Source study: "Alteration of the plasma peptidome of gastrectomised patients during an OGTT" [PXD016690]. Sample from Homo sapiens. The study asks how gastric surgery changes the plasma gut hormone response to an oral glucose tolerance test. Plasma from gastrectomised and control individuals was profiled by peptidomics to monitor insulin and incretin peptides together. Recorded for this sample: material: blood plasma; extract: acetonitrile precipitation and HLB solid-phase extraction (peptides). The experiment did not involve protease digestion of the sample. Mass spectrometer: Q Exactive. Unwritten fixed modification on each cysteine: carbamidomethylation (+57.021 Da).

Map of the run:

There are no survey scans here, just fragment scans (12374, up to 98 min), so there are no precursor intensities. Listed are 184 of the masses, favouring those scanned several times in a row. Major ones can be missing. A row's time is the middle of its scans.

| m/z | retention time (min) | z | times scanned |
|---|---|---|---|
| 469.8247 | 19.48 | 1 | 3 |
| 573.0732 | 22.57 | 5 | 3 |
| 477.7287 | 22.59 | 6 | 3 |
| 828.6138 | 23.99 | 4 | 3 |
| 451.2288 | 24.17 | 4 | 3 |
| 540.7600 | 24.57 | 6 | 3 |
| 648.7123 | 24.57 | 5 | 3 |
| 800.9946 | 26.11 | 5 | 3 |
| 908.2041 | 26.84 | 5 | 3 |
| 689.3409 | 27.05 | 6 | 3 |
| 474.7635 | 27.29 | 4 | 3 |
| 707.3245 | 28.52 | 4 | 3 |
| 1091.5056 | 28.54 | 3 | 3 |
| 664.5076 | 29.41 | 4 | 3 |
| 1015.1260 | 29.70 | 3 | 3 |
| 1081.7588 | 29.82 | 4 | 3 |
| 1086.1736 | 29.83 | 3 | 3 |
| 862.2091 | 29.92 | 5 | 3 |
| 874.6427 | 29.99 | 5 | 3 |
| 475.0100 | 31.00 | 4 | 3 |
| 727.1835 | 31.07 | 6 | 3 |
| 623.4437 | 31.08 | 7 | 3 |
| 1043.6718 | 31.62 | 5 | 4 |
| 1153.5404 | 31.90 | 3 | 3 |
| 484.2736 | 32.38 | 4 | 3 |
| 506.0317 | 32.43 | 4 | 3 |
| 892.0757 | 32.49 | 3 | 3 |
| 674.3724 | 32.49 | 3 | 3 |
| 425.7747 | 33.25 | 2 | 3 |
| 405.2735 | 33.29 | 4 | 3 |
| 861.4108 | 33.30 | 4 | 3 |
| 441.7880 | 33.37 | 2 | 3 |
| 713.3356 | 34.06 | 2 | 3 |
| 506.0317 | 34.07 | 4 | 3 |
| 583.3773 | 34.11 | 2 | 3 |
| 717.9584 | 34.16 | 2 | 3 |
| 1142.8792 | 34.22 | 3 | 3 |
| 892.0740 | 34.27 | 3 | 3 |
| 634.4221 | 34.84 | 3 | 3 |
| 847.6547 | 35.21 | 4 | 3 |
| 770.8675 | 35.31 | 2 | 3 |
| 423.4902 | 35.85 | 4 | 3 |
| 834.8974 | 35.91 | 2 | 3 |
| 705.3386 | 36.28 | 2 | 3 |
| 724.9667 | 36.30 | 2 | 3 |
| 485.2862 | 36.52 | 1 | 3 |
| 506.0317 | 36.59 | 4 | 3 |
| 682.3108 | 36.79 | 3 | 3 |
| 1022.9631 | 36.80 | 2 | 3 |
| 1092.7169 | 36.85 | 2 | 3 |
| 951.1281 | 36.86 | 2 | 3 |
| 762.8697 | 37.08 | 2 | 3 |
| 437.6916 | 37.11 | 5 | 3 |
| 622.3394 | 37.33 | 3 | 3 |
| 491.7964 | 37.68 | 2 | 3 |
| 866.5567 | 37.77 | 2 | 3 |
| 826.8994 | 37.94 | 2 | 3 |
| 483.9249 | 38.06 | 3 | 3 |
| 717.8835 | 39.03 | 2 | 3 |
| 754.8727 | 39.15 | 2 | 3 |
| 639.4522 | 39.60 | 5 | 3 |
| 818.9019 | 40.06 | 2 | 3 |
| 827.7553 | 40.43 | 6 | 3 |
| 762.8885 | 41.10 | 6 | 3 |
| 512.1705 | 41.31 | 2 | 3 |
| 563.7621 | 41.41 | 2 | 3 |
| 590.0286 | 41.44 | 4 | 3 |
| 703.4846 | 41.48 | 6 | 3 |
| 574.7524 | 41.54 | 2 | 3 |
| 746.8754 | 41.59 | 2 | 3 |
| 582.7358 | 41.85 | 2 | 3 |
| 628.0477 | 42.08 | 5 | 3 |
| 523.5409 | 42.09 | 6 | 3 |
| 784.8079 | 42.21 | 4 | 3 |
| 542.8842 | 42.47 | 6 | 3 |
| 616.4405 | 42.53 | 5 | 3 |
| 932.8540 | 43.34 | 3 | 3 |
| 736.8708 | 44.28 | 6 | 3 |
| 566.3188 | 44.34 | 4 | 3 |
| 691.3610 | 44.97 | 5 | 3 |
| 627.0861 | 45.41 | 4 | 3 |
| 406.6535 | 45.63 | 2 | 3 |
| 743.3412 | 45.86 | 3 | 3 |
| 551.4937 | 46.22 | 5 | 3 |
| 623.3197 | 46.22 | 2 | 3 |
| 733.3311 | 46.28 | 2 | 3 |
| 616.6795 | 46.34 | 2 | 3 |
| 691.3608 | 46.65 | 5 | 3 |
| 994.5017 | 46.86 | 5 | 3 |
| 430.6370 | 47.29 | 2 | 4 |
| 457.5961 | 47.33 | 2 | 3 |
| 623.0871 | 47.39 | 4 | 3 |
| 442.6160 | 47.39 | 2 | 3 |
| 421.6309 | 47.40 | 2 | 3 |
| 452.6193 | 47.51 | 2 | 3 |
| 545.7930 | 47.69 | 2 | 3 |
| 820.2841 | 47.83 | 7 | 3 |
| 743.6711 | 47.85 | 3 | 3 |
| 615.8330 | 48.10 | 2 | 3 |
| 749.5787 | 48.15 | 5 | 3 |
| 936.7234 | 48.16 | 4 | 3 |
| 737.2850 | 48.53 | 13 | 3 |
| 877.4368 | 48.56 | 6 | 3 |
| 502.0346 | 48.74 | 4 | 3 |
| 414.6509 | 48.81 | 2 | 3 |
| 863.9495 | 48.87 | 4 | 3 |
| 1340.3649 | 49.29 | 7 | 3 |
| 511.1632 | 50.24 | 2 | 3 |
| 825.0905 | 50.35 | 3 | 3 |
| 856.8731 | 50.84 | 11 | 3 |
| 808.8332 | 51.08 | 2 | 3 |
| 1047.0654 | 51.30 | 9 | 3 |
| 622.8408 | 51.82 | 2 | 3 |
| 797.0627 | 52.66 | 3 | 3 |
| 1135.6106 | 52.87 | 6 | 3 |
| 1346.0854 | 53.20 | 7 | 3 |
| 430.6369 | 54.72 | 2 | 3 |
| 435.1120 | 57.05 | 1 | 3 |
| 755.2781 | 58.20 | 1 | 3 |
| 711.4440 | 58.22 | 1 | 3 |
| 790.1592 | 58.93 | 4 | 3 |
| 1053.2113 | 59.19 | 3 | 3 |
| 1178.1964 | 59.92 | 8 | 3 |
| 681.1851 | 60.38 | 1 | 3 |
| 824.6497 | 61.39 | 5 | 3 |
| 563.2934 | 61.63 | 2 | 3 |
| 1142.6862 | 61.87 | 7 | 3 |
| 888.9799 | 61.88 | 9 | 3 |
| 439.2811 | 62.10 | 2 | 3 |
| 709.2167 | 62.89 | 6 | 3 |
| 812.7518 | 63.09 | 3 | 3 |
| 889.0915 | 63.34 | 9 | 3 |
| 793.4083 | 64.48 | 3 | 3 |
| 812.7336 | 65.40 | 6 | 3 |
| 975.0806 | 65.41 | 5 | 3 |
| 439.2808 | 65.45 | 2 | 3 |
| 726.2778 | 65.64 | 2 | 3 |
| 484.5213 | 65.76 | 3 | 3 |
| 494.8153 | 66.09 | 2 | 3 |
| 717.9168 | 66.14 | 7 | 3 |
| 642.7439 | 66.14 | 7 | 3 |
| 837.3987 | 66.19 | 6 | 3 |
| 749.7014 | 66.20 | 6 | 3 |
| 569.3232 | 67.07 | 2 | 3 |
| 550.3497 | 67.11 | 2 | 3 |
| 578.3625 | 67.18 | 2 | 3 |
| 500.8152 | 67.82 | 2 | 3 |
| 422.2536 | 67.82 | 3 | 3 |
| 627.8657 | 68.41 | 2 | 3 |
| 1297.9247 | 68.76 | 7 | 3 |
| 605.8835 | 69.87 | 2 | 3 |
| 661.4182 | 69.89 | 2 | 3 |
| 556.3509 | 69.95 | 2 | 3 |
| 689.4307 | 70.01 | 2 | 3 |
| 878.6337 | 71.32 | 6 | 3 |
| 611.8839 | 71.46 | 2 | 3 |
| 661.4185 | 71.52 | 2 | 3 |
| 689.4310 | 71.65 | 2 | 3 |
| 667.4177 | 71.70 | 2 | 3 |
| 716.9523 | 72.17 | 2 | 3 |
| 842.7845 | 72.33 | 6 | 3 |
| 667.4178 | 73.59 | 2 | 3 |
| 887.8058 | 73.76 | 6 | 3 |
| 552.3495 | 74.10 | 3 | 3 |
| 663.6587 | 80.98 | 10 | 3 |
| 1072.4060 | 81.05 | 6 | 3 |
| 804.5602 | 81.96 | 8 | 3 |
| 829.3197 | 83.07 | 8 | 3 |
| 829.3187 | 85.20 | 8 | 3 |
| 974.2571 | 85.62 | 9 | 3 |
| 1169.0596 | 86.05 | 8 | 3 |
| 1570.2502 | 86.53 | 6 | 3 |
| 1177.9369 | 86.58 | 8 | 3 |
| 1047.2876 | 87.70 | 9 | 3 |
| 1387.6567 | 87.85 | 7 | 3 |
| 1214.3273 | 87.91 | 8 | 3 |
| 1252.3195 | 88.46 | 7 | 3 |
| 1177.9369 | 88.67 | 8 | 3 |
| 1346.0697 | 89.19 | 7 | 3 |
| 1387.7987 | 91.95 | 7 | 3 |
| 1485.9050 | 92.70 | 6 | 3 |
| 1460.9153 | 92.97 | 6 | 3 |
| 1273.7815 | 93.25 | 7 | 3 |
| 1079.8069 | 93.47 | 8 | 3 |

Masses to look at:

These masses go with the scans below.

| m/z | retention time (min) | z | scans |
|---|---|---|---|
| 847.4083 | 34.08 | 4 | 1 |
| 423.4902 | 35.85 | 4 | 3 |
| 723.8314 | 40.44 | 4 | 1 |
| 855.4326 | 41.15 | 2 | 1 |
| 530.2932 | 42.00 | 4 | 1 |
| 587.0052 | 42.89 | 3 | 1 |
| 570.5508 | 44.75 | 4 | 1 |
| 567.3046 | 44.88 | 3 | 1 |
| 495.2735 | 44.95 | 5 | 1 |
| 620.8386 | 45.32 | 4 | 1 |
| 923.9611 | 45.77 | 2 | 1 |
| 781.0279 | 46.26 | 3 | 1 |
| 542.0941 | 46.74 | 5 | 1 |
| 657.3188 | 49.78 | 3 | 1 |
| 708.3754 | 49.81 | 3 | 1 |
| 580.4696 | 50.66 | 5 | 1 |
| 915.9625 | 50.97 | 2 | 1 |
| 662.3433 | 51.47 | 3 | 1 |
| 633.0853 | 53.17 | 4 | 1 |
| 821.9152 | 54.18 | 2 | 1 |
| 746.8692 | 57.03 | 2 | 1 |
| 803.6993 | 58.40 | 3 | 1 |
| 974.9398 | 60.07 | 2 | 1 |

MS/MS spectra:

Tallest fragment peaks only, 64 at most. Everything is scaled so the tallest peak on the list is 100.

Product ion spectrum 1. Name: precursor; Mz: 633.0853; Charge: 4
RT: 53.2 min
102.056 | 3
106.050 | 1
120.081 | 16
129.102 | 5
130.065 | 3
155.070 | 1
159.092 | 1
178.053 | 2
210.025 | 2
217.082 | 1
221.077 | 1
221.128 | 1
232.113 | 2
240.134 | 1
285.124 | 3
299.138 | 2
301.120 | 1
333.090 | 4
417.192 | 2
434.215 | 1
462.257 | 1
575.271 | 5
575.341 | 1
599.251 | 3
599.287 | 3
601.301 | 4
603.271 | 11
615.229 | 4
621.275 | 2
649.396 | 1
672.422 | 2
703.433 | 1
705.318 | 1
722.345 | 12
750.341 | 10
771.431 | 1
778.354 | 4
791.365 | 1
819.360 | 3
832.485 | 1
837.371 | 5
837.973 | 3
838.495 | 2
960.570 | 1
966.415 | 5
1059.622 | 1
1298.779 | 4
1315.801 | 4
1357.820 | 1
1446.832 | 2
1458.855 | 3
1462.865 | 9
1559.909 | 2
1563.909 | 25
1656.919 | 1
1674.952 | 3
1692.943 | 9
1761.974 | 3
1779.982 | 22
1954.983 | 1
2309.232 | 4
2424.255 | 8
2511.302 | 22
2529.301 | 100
Interpreted peaks: 106.050 [y1], 221.077 [y2], 462.257 [y4], 575.341 [y5], 703.433 [y6], 832.485 [y7], 960.570 [y8], 1315.801 [y11], 1462.865 [y12], 1563.909 [y13], 1692.943 [y14], 1779.982 [y15], 417.192 [b3], 603.271 [b4], 750.341 [b5], 837.371 [b6], 966.415 [b7], 1954.983 [b15], 2309.232 [b18], 2424.255 [b19], 1298.779 [y11-NH3], 649.396 [y11-H2O++], 1674.952 [y14-H2O], 837.973 [y14-H2O++], 1761.974 [y15-H2O], 819.360 [b6-H2O], 599.251 [b9-NH3++], 722.345 [a5], 2529.301 [precursor], 217.082 [int SE], 102.056 [E immonium], 120.081 [F immonium], 159.092 [W immonium]
Interpretation: MREWFSETFQKVKEKLKIDS
Confidence in the match: 99%

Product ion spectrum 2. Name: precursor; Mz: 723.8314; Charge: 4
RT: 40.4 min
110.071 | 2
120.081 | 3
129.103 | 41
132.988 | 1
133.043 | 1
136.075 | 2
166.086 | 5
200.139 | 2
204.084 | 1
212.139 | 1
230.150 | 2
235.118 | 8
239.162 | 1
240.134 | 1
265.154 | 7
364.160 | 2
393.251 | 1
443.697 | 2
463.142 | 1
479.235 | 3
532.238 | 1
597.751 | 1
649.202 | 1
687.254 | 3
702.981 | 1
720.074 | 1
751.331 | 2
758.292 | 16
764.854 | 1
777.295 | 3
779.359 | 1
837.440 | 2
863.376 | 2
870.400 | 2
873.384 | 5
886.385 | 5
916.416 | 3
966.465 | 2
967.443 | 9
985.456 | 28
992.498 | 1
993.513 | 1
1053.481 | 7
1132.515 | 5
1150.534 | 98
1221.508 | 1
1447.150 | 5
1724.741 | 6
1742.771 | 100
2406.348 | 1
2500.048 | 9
Interpreted peaks: 166.086 [y1], 265.154 [y2], 393.251 [y3], 916.416 [y7], 1053.481 [y8], 1150.534 [y9], 230.150 [b2], 837.440 [b7], 1742.771 [b15], 2500.048 [b21], 1132.515 [y9-H2O], 212.139 [b2-H2O], 863.376 [b15-NH3++], 200.139 [int AK], 235.118 [int PH], 364.160 [int PHE], 463.142 [int CCAA], 687.254 [int PHECY], 758.292 [int PHECYA], 110.071 [H immonium], 120.081 [F immonium], 133.043 [C(cam) immonium], 136.075 [Y immonium]
Interpretation: KTYETTLEKCCAAADPHECYAKVF
Confidence in the match: 90%

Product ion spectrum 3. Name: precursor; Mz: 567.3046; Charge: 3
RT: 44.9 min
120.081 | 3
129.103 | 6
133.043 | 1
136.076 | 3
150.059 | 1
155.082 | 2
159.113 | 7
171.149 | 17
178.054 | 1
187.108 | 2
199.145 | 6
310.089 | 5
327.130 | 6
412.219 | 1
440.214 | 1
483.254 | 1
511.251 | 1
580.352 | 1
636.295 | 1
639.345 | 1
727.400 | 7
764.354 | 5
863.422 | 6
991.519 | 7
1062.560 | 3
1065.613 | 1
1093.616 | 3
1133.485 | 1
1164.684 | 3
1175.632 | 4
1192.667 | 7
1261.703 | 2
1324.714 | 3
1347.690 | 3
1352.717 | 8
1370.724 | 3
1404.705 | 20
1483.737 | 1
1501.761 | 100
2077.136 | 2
Interpreted peaks: 150.059 [y1], 310.089 [y2], 636.295 [y5], 764.354 [y6], 863.422 [y7], 991.519 [y8], 1062.560 [y9], 1175.632 [y10], 1347.690 [y12], 1404.705 [y13], 1501.761 [y14], 199.145 [b2], 171.149 [a2], 155.082 [int PG], 327.130 [int PGGD], 440.214 [int PGGDL], 511.251 [int PGGDLA], 133.043 [C(cam) immonium]
Interpretation: VVPGGDLAKVQRAVCM
Confidence in the match: 99%

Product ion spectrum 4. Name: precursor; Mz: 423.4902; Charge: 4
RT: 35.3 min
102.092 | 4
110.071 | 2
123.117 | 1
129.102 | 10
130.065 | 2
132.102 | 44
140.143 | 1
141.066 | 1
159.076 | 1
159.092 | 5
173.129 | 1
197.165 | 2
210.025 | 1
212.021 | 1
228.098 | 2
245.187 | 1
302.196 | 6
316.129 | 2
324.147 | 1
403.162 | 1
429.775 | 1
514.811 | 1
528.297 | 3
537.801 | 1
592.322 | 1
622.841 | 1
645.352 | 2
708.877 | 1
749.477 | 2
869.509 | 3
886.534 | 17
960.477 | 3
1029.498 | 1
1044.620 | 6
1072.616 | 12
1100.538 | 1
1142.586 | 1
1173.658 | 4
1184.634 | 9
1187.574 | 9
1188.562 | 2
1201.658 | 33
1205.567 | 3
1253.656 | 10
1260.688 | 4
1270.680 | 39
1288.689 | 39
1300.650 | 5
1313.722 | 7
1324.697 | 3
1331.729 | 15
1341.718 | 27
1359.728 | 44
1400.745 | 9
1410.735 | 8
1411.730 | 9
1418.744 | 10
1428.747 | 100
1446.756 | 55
Interpreted peaks: 132.102 [y1], 245.187 [y2], 749.477 [b6], 886.534 [b7], 1072.616 [b8], 1201.658 [b9], 1288.689 [b10], 1359.728 [b11], 1446.756 [b12], 869.509 [b7-NH3], 528.297 [b8-NH3++], 1184.634 [b9-NH3], 592.322 [b9-H2O++], 1270.680 [b10-H2O], 1341.718 [b11-H2O], 1428.747 [b12-H2O], 1044.620 [a8], 1173.658 [a9], 1260.688 [a10], 1331.729 [a11], 141.066 [int SA-H2O], 159.076 [int SA], 316.129 [int WE], 324.147 [int HW], 403.162 [int WES], 110.071 [H immonium], 159.092 [W immonium]
Interpretation: KITHRIHWESASLL
Confidence in the match: 99%

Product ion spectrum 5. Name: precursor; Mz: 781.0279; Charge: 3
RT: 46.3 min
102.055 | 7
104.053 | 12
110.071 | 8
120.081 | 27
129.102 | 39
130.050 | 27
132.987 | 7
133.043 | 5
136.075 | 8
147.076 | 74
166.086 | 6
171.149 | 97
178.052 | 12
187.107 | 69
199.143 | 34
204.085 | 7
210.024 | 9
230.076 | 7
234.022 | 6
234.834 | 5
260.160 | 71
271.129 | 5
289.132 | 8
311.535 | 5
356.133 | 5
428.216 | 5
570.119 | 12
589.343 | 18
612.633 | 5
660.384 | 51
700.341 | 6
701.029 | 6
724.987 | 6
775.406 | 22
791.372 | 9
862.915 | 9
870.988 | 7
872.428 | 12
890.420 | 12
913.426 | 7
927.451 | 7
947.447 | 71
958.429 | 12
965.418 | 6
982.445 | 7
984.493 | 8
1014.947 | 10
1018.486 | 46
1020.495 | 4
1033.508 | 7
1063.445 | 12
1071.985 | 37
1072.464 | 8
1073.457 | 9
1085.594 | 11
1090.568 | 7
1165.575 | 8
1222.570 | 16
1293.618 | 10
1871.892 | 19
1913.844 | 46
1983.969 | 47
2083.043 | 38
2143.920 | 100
Interpreted peaks: 166.086 [y1], 589.343 [y5], 660.384 [y6], 775.406 [y7], 890.420 [y8], 947.447 [y9], 1018.486 [y10], 1165.575 [y11], 1222.570 [y12], 1293.618 [y13], 791.372 [y15++], 1913.844 [y19], 1071.985 [y21++], 199.143 [b2], 428.216 [b4], 872.428 [y8-H2O], 1063.445 [y21-NH3++], 171.149 [a2], 230.076 [int DN], 289.132 [int CK], 104.053 [M immonium], 120.081 [F immonium], 133.043 [C(cam) immonium]
Interpretation: VVDNGSGMCKAGFAGDDAPRAVF
Confidence in the match: 99%

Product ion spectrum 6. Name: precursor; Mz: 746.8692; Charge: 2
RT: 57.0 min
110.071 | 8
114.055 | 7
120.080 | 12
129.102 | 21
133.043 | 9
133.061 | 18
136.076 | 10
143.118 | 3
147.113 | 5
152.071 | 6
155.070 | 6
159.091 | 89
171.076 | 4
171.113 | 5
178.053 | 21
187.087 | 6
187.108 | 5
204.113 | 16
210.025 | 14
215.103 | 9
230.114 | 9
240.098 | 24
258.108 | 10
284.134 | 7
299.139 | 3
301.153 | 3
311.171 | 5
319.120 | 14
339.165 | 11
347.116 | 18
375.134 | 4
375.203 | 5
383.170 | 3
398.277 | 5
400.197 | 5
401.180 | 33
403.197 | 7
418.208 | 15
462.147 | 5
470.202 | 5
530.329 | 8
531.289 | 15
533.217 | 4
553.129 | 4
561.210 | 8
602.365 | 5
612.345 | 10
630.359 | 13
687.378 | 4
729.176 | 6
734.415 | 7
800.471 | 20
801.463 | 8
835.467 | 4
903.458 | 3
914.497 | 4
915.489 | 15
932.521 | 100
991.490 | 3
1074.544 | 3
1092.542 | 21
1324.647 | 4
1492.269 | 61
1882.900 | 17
Interpreted peaks: 133.061 [y1], 530.329 [y5], 734.415 [y7], 835.467 [y8], 932.521 [y9], 1092.542 [y10], 215.103 [b2], 401.180 [b3], 561.210 [b4], 914.497 [y9-H2O], 915.489 [y9-NH3], 1074.544 [y10-H2O], 383.170 [b3-H2O], 187.108 [a2], 533.217 [a4], 143.118 [int GI-CO], 171.113 [int GI], 319.120 [int WC-CO], 347.116 [int WC], 398.277 [int KVGI], 403.197 [int PTGF], 462.147 [int DWC], 531.289 [int PTGFK], 630.359 [int PTGFKV], 120.080 [F immonium], 133.043 [C(cam) immonium], 159.091 [W immonium]
Interpretation: VDWCPTGFKVGIN
Confidence in the match: 99%

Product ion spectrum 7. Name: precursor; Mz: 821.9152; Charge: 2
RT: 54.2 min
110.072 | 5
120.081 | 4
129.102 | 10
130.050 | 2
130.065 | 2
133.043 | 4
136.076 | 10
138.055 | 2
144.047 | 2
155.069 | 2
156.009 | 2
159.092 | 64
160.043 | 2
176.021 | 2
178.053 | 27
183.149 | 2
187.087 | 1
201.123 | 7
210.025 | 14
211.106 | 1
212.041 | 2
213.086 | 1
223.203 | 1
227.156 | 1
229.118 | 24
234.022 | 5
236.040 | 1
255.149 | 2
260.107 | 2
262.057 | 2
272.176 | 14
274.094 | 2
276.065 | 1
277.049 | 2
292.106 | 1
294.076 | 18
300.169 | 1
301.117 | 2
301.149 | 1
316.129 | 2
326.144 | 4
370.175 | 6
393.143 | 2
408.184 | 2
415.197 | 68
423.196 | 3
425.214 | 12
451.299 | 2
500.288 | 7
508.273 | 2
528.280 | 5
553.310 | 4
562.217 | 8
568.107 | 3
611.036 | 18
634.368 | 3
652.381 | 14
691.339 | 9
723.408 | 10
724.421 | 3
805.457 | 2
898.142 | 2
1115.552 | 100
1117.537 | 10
Interpreted peaks: 294.076 [y2], 393.143 [y3], 691.339 [y6], 1115.552 [y10], 229.118 [b2], 415.197 [b3], 528.280 [b4], 276.065 [y2-H2O], 211.106 [b2-H2O], 201.123 [a2], 500.288 [a4], 260.107 [int VC], 272.176 [int WI-CO], 300.169 [int WI], 316.129 [int EW], 326.144 [int PNN], 425.214 [int PNNV], 553.310 [int PNNVK], 652.381 [int PNNVKV], 133.043 [C(cam) immonium], 159.092 [W immonium]
Interpretation: VEWIPNNVKVAVCD
Confidence in the match: 90%

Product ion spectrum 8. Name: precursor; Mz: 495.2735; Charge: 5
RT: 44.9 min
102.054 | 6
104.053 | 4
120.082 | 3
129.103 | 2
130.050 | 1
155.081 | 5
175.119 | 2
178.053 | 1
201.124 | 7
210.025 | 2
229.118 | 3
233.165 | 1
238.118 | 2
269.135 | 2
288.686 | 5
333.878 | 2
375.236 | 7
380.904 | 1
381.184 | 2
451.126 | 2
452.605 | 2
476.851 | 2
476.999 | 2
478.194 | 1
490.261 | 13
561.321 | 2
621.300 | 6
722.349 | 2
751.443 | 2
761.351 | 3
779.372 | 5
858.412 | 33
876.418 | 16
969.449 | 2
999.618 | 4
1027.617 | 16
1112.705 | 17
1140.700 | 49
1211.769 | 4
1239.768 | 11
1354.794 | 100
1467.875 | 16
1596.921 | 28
Interpreted peaks: 175.119 [y1], 375.236 [y3], 490.261 [y4], 621.300 [y5], 722.349 [y6], 779.372 [y7], 876.418 [y8], 1027.617 [b9], 1140.700 [b10], 380.904 [b10+++], 1239.768 [b11], 1354.794 [b12], 1467.875 [b13], 1596.921 [b14], 381.184 [y7-H2O++], 858.412 [y8-H2O], 999.618 [a9], 1112.705 [a10], 1211.769 [a11], 155.081 [int PG], 201.124 [int SI], 229.118 [int DL], 102.054 [E immonium], 104.053 [M immonium]
Interpretation: GRKYVPRAVLVDLEPGTMDSIR
Confidence in the match: 99%

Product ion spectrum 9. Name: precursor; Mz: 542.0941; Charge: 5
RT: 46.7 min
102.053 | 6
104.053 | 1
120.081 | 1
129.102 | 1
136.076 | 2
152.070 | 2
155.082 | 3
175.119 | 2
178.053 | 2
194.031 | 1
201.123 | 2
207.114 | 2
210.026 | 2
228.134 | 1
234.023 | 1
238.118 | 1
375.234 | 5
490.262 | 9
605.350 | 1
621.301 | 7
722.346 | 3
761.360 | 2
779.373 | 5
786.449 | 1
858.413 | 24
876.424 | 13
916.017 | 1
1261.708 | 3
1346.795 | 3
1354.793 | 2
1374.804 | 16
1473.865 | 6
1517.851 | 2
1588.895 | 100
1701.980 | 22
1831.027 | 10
Relative to scan 8, the neutral mass is about 234.10 Da heavier. The peaks in common include scan 8's y1, y3, y4, y5, y6, y7 and y8. Moved by the same mass: that scan's b9 to 1261.708 (b11 here), b10 to 1374.804 (b12 here), b11 to 1473.865 (b13 here), b12 to 1588.895 (b14 here), b13 to 1701.980 (b15 here).
Interpreted peaks: 175.119 [y1], 375.234 [y3], 490.262 [y4], 621.301 [y5], 722.346 [y6], 779.373 [y7], 876.424 [y8], 1261.708 [b11], 1374.804 [b12], 1473.865 [b13], 1588.895 [b14], 1701.980 [b15], 1831.027 [b16], 916.017 [b16++], 761.360 [y7-H2O], 858.413 [y8-H2O], 786.449 [b14-NH3++], 207.114 [a2], 155.082 [int PG], 201.123 [int SI], 104.053 [M immonium], 136.076 [Y immonium]
Interpretation: AYGRKYVPRAVLVDLEPGTMDSIR
Confidence in the match: 99%

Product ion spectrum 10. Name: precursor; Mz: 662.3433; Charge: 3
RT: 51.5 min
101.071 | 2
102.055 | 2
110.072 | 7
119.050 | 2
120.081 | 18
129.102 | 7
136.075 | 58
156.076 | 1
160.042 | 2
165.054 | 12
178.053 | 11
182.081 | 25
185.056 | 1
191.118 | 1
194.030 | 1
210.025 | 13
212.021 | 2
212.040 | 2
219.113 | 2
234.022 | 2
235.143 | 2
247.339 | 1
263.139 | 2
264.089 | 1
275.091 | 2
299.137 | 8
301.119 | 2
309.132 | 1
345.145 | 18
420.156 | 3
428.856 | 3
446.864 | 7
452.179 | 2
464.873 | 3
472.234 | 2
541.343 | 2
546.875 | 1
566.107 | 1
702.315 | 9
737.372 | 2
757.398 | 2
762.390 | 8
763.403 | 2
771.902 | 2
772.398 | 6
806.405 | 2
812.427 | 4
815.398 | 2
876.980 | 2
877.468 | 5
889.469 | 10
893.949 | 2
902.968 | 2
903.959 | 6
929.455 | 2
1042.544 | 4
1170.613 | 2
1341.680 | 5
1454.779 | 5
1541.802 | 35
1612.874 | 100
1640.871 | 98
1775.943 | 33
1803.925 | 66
Interpreted peaks: 182.081 [y1], 345.145 [y2], 1042.544 [y8], 1170.613 [y9], 702.315 [b8], 815.398 [b9], 472.234 [b10++], 1341.680 [b13], 1454.779 [b14], 1541.802 [b15], 1640.871 [b16], 1803.925 [b17], 762.390 [b15-H2O++], 812.427 [b16-NH3++], 893.949 [b17-NH3++], 1612.874 [a16], 1775.943 [a17], 235.143 [int VY-CO], 263.139 [int VY], 101.071 [Q immonium], 102.055 [E immonium], 136.075 [Y immonium]
Interpretation: GSDRGASALQLERISVYY
Confidence in the match: 99%

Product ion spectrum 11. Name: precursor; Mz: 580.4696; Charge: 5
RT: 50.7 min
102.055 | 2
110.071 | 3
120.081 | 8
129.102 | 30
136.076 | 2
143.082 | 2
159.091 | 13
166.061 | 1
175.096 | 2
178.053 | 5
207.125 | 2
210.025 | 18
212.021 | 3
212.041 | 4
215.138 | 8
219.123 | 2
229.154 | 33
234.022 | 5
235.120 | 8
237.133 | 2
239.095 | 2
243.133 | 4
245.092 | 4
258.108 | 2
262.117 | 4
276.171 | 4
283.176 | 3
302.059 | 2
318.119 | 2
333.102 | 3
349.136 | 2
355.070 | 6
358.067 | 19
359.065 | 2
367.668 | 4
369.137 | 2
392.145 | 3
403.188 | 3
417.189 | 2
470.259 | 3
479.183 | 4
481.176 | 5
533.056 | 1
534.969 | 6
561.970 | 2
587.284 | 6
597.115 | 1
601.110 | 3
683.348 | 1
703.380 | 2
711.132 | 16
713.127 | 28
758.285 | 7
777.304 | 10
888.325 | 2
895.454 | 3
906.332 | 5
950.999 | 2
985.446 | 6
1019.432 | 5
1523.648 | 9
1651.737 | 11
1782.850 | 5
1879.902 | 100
Interpreted peaks: 229.154 [y2], 895.454 [y7], 1782.850 [y14], 1879.902 [y15], 243.133 [b2], 417.189 [b7++], 1019.432 [b9], 215.138 [a2], 258.108 [int AAD], 392.145 [int FDE], 102.055 [E immonium], 110.071 [H immonium], 120.081 [F immonium], 136.076 [Y immonium]
Interpretation: LEKCCAAADPHECYAKVFDEFKPL
Confidence in the match: 90%

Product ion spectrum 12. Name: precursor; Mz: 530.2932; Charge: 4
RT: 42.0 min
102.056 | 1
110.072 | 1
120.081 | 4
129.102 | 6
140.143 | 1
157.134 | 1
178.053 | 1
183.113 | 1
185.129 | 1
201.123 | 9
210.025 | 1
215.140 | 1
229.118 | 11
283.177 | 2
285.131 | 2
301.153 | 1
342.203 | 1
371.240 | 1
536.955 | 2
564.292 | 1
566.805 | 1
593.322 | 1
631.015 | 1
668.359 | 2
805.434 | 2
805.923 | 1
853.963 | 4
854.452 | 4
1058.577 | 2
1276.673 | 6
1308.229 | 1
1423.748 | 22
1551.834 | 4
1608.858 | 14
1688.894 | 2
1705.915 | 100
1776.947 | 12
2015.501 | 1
Interpreted peaks: 1276.673 [y10], 1423.748 [y11], 1551.834 [y12], 1608.858 [y13], 536.955 [y13+++], 1705.915 [y14], 1776.947 [y15], 229.118 [b2], 342.203 [b3], 1688.894 [y14-NH3], 201.123 [a2], 157.134 [int LA-CO], 185.129 [int LA], 283.177 [int PGK], 102.056 [E immonium], 120.081 [F immonium]
Interpretation: VELAPGKFQLVAENRRYQ
Confidence in the match: 90%

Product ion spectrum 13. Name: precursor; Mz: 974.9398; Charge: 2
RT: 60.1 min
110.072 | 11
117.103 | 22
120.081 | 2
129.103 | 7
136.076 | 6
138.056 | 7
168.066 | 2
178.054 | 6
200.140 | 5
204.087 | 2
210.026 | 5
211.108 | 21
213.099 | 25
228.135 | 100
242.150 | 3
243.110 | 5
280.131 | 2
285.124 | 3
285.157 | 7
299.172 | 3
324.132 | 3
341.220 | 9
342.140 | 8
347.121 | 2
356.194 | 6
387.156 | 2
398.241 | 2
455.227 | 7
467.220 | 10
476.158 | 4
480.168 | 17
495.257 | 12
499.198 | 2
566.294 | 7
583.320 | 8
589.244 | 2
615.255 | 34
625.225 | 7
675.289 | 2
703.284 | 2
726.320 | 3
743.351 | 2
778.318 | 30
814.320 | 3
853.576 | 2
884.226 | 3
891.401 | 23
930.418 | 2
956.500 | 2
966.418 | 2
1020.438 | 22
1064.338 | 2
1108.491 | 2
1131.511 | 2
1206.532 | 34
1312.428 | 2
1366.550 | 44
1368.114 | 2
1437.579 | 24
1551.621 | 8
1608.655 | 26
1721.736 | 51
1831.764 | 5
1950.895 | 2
Interpreted peaks: 213.099 [y2], 342.140 [y3], 455.227 [y4], 615.255 [y5], 778.318 [y6], 891.401 [y7], 1020.438 [y8], 1206.532 [y9], 1366.550 [y10], 1437.579 [y11], 1551.621 [y12], 1608.655 [y13], 1721.736 [y14], 228.135 [b2], 341.220 [b3], 398.241 [b4], 583.320 [b6], 743.351 [b7], 324.132 [y3-H2O], 1831.764 [y15-H2O], 211.108 [b2-NH3], 495.257 [b5-NH3], 566.294 [b6-NH3], 726.320 [b7-NH3], 200.140 [a2], 966.418 [precursor-NH3++], 242.150 [int QI], 243.110 [int GNA], 285.157 [int IGN], 299.172 [int QIG], 356.194 [int IGNA], 476.158 [int CWE], 589.244 [int CWEL], 110.072 [H immonium], 136.076 [Y immonium]
Interpretation: VQIGNACWELYCLEHG
Confidence in the match: 99%

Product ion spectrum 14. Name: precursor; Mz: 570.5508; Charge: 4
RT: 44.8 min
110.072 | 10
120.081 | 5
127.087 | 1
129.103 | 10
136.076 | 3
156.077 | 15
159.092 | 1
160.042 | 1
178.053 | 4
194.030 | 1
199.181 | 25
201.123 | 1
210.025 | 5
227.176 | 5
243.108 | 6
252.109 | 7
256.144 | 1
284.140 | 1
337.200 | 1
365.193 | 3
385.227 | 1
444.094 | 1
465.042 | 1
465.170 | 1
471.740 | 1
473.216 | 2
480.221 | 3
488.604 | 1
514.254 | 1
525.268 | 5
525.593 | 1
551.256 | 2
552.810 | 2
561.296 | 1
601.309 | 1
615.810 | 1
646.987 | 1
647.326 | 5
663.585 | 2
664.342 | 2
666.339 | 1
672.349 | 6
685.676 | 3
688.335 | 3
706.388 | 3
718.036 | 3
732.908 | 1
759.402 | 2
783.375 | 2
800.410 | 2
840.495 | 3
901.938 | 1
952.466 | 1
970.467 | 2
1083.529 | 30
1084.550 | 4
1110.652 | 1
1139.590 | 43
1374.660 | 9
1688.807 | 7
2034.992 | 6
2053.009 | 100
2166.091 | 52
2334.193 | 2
Interpreted peaks: 156.077 [y1], 243.108 [y2], 473.216 [y4], 601.309 [y5], 672.349 [y6], 800.410 [y7], 1083.529 [y9], 615.810 [y10++], 1374.660 [y12], 525.268 [y14+++], 1688.807 [y15], 646.987 [y17+++], 2053.009 [y19], 2166.091 [y20], 227.176 [b2], 706.388 [b7], 783.375 [y7-NH3], 2034.992 [y19-H2O], 199.181 [a2], 252.109 [int GGH], 256.144 [int PW-CO], 284.140 [int PW], 365.193 [int LGGH], 110.072 [H immonium], 120.081 [F immonium], 159.092 [W immonium]
Interpretation: ILGGHLDAKGSFPWQAKMVSH
Confidence in the match: 99%

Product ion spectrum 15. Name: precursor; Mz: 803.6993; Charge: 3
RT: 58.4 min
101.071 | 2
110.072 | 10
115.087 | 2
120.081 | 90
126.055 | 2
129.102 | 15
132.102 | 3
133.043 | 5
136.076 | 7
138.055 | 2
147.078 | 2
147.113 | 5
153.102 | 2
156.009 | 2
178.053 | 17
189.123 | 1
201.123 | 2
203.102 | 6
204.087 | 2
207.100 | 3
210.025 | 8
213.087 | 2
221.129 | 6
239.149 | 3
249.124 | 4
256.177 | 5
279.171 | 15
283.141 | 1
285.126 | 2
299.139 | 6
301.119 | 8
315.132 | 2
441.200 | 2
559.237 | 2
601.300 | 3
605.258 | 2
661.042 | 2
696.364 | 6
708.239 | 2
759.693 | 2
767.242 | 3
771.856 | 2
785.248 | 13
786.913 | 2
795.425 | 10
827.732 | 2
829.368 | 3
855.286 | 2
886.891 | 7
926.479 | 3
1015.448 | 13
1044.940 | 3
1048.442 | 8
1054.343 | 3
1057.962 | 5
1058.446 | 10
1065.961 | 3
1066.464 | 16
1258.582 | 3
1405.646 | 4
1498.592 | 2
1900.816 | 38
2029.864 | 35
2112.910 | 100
Interpreted peaks: 132.102 [y1], 279.171 [y2], 256.177 [b2], 696.364 [b6], 795.425 [b7], 926.479 [b8], 1258.582 [b11], 1405.646 [b12], 771.856 [b13++], 829.368 [b14++], 1900.816 [b16], 2029.864 [b17], 1015.448 [b17++], 1065.961 [b18++], 239.149 [b2-NH3], 120.081 [b2-NH3++], 2112.910 [b18-H2O], 221.129 [int TF-CO], 249.124 [int TF], 110.072 [H immonium], 133.043 [C(cam) immonium]
Interpretation: VRPEVDVMCTAFHDNEETFL
Confidence in the match: 99%

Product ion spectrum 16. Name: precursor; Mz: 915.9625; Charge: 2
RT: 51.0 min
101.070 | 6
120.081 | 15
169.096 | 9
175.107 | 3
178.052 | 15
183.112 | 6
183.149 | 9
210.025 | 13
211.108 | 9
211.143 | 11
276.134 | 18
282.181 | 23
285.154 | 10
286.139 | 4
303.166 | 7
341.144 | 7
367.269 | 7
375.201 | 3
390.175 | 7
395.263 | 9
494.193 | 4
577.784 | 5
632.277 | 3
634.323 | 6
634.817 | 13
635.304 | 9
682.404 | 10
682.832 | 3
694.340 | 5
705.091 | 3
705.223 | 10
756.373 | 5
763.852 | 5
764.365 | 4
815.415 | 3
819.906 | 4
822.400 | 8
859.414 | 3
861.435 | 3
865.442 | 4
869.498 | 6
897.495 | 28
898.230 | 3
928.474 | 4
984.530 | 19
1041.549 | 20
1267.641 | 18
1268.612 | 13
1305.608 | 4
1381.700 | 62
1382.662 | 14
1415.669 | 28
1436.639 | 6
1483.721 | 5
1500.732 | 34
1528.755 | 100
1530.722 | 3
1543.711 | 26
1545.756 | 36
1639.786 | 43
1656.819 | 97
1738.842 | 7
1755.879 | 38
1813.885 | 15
Interpreted peaks: 175.107 [y2], 303.166 [y3], 1305.608 [y13], 1436.639 [y14], 859.414 [y17++], 211.143 [b2], 282.181 [b3], 395.263 [b4], 682.404 [b6], 897.495 [b9], 984.530 [b10], 1041.549 [b11], 1267.641 [b13], 634.323 [b13++], 1381.700 [b14], 1528.755 [b15], 1656.819 [b16], 1755.879 [b17], 285.154 [y3-H2O], 286.139 [y3-NH3], 682.832 [b14-NH3++], 756.373 [b15-NH3++], 1639.786 [b16-NH3], 819.906 [b16-H2O++], 1738.842 [b17-NH3], 183.149 [a2], 367.269 [a4], 869.498 [a9], 169.096 [int PA], 276.134 [int FQ], 341.144 [int PEN], 375.201 [int FQV], 390.175 [int NFQ], 101.070 [Q immonium], 120.081 [F immonium]
Interpretation: LPAIMRSGASGPENFQVG
Confidence in the match: 99%

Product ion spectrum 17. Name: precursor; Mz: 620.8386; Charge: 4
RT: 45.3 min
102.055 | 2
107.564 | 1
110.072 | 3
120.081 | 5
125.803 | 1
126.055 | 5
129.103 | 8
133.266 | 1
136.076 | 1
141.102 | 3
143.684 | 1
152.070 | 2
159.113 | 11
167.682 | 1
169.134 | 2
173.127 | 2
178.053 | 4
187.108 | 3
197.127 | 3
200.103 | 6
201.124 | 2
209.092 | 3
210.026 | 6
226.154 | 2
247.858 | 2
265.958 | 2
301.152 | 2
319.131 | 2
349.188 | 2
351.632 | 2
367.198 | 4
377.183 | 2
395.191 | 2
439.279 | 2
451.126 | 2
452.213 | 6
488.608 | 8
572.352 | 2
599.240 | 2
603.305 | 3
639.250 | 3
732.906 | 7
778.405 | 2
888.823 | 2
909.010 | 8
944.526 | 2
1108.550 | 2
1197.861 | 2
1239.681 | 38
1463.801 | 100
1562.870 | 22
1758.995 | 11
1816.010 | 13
Interpreted peaks: 197.127 [y3++], 1463.801 [y12], 488.608 [y12+++], 1562.870 [y13], 1758.995 [y15], 1816.010 [y16], 209.092 [b2], 395.191 [b4], 452.213 [b5], 377.183 [b4-H2O], 367.198 [a4], 159.113 [int SV-CO], 187.108 [int SV], 200.103 [int GAA], 110.072 [H immonium], 120.081 [F immonium]
Interpretation: (-17.03)-QPSVGAAAGPVVPPCPGRIRHFKV
Confidence in the match: 90%

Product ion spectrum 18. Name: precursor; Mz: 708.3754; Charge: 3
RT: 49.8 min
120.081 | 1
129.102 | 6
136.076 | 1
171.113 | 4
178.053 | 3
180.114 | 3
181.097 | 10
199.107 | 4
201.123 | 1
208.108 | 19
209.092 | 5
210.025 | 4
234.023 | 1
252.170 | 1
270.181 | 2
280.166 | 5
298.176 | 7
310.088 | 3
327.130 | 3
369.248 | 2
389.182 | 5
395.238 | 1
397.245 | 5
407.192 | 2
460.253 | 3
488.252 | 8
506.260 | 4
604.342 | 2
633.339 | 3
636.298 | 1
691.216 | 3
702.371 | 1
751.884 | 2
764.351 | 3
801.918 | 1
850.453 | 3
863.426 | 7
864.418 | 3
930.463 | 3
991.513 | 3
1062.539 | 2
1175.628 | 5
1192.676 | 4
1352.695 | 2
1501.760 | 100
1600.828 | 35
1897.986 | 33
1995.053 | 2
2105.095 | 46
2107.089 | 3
Against scan 3, the neutral mass is about 423.21 Da heavier. Shared peaks include that scan's y2, y5, y6, y7, y8, y9, y10 and y14.
Interpreted peaks: 310.088 [y2], 636.298 [y5], 764.351 [y6], 863.426 [y7], 991.513 [y8], 1062.539 [y9], 1175.628 [y10], 1501.760 [y14], 1600.828 [y15], 850.453 [y16++], 1897.986 [y18], 633.339 [y18+++], 1995.053 [y19], 208.108 [b2-H2O], 209.092 [b2-NH3], 407.192 [b4-NH3], 506.260 [b5-NH3], 604.342 [b6-H2O], 930.463 [b10-H2O], 702.371 [precursor-H2O+++], 171.113 [int AV], 181.097 [int PT-H2O], 199.107 [int PT], 201.123 [int TV], 280.166 [int PTV-H2O], 298.176 [int PTV], 327.130 [int PGGD], 397.245 [int PTVV]
Interpretation: QPPTVVPGGDLAKVQRAVCM
Confidence in the match: 99%

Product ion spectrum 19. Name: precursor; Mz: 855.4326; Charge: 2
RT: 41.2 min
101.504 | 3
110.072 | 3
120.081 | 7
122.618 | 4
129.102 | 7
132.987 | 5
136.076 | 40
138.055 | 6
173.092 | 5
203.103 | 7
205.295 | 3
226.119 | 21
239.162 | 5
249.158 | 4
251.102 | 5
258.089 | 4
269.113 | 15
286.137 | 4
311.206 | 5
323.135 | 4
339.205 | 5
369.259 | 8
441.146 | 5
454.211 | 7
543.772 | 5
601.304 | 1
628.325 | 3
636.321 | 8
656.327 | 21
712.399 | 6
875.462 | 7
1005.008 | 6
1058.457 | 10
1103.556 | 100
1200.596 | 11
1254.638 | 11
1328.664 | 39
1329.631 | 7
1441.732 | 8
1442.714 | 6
Interpreted peaks: 269.113 [y2], 369.259 [b3], 712.399 [b6], 875.462 [b7], 1103.556 [b9], 1200.596 [b10], 636.321 [b11++], 1328.664 [b12], 1441.732 [b13], 251.102 [y2-H2O], 543.772 [b9-NH3++], 1254.638 [b11-NH3], 656.327 [b12-NH3++], 136.076 [Y immonium]
Interpretation: RVITNQYNNPAGLYS
Confidence in the match: 99%

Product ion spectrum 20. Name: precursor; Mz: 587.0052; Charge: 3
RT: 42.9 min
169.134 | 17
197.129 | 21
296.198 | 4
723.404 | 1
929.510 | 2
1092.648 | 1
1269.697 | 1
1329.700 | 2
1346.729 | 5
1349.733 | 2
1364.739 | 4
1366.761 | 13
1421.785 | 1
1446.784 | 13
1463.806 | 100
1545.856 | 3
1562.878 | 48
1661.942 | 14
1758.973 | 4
Interpreted peaks: 1269.697 [y10], 1463.806 [y12], 1562.878 [y13], 1661.942 [y14], 197.129 [b2], 296.198 [b3], 1366.761 [b12], 1092.648 [y9-NH3], 1446.784 [y12-NH3], 1545.856 [y13-NH3], 1349.733 [b12-NH3], 169.134 [a2]
Interpretation: PVVPPCPGRIRHFKV
Confidence in the match: 90%

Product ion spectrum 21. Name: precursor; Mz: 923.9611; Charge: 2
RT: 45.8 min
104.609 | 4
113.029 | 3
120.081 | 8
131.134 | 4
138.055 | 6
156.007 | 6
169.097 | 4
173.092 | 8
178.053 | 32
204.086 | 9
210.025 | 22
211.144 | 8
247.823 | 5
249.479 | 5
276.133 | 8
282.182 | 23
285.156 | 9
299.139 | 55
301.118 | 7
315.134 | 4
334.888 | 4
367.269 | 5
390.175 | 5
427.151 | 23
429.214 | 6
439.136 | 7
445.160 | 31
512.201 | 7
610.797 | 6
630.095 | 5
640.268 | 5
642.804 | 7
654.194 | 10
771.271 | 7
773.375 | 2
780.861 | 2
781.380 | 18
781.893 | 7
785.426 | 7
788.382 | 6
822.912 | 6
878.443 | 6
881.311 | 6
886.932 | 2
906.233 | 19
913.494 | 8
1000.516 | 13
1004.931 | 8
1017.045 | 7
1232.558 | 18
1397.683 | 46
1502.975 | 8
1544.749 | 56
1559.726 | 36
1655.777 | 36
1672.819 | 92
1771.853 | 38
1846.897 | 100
Compared with scan 16, this peptide measures about 16.00 Da heavier. Recurring here: that scan's b2 and b3. Moved by the same mass: that scan's b9 to 913.494, b10 to 1000.516, b14 to 1397.683, b15 to 1544.749, b16 to 1672.819.
Interpreted peaks: 211.144 [b2], 282.182 [b3], 785.426 [b7], 913.494 [b9], 1000.516 [b10], 1397.683 [b14], 1544.749 [b15], 1672.819 [b16], 1771.853 [b17], 285.156 [y3-H2O], 1655.777 [b16-NH3], 390.175 [int NFQ], 429.214 [int PAIM(+15.99)], 120.081 [F immonium]
Interpretation: LPAIM(+15.99)RSGASGPENFQVG
Confidence in the match: 99%

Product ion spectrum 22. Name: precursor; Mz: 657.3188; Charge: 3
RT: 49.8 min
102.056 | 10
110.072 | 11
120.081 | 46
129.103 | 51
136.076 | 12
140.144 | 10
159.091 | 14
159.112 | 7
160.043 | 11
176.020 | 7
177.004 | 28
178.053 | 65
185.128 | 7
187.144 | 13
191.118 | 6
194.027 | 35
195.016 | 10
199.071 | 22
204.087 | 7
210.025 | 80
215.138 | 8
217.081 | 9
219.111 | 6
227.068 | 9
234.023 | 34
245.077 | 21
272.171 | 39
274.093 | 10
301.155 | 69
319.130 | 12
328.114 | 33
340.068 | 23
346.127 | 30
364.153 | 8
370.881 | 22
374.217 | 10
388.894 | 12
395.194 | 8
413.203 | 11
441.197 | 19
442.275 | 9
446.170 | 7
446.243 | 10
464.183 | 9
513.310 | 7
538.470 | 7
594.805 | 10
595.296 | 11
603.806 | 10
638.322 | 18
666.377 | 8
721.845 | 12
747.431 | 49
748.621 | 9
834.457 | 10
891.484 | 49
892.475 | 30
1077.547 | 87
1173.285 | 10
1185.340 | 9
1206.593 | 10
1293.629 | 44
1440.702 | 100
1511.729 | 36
Interpreted peaks: 272.171 [y2], 442.275 [y4], 513.310 [y5], 747.431 [y7], 374.217 [y7++], 834.457 [y8], 891.484 [y9], 446.243 [y9++], 1077.547 [y10], 1206.593 [y11], 603.806 [y11++], 1293.629 [y12], 1440.702 [y13], 1511.729 [y14], 245.077 [b2], 346.127 [b3], 594.805 [y11-H2O++], 595.296 [y11-NH3++], 638.322 [y12-H2O++], 227.068 [b2-H2O], 328.114 [b3-H2O], 441.197 [b4-H2O], 102.056 [a1], 217.081 [a2], 185.128 [int LA], 187.144 [int TL-CO], 191.118 [int AF-CO], 215.138 [int TL], 219.111 [int AF], 364.153 [int FSE], 110.072 [H immonium], 120.081 [F immonium], 159.091 [W immonium]
Interpretation: EDTLAFSEWGSPHAAVPR
Confidence in the match: 99%

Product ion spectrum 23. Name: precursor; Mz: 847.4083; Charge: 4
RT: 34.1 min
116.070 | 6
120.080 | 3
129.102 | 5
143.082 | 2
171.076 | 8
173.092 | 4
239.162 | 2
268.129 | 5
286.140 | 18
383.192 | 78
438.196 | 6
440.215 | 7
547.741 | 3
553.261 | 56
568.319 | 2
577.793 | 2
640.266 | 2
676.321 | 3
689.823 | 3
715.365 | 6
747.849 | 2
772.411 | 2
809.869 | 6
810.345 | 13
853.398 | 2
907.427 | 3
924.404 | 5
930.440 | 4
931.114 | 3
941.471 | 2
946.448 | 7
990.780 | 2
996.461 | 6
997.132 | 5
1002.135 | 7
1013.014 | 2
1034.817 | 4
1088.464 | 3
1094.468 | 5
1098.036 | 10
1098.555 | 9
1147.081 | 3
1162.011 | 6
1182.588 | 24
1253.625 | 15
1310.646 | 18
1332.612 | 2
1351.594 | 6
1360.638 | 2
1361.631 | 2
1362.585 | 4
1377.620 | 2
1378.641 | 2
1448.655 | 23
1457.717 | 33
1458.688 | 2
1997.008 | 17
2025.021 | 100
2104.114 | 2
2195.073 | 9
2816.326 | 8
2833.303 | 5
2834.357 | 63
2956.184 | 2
Interpreted peaks: none
Interpretation: none found

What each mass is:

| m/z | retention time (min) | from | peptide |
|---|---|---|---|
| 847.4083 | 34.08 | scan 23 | unlabelled |
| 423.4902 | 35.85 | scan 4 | KITHRIHWESASLL |
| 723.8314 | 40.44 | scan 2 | KTYETTLEKCCAAADPHECYAKVF |
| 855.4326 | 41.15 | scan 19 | RVITNQYNNPAGLYS |
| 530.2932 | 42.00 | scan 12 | VELAPGKFQLVAENRRYQ |
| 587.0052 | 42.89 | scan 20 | PVVPPCPGRIRHFKV |
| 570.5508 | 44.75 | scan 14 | ILGGHLDAKGSFPWQAKMVSH |
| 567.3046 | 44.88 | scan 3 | VVPGGDLAKVQRAVCM |
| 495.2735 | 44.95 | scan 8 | GRKYVPRAVLVDLEPGTMDSIR |
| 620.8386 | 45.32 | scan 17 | (-17.03)-QPSVGAAAGPVVPPCPGRIRHFKV |
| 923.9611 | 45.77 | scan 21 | LPAIM(+15.99)RSGASGPENFQVG |
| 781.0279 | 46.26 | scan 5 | VVDNGSGMCKAGFAGDDAPRAVF |
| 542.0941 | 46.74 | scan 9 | AYGRKYVPRAVLVDLEPGTMDSIR |
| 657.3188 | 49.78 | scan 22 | EDTLAFSEWGSPHAAVPR |
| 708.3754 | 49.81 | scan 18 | QPPTVVPGGDLAKVQRAVCM |
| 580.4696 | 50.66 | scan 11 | LEKCCAAADPHECYAKVFDEFKPL |
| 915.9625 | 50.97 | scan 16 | LPAIMRSGASGPENFQVG |
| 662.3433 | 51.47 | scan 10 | GSDRGASALQLERISVYY |
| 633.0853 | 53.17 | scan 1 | MREWFSETFQKVKEKLKIDS |
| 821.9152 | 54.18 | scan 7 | VEWIPNNVKVAVCD |
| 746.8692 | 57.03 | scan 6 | VDWCPTGFKVGIN |
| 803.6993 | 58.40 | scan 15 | VRPEVDVMCTAFHDNEETFL |
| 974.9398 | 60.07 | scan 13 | VQIGNACWELYCLEHG |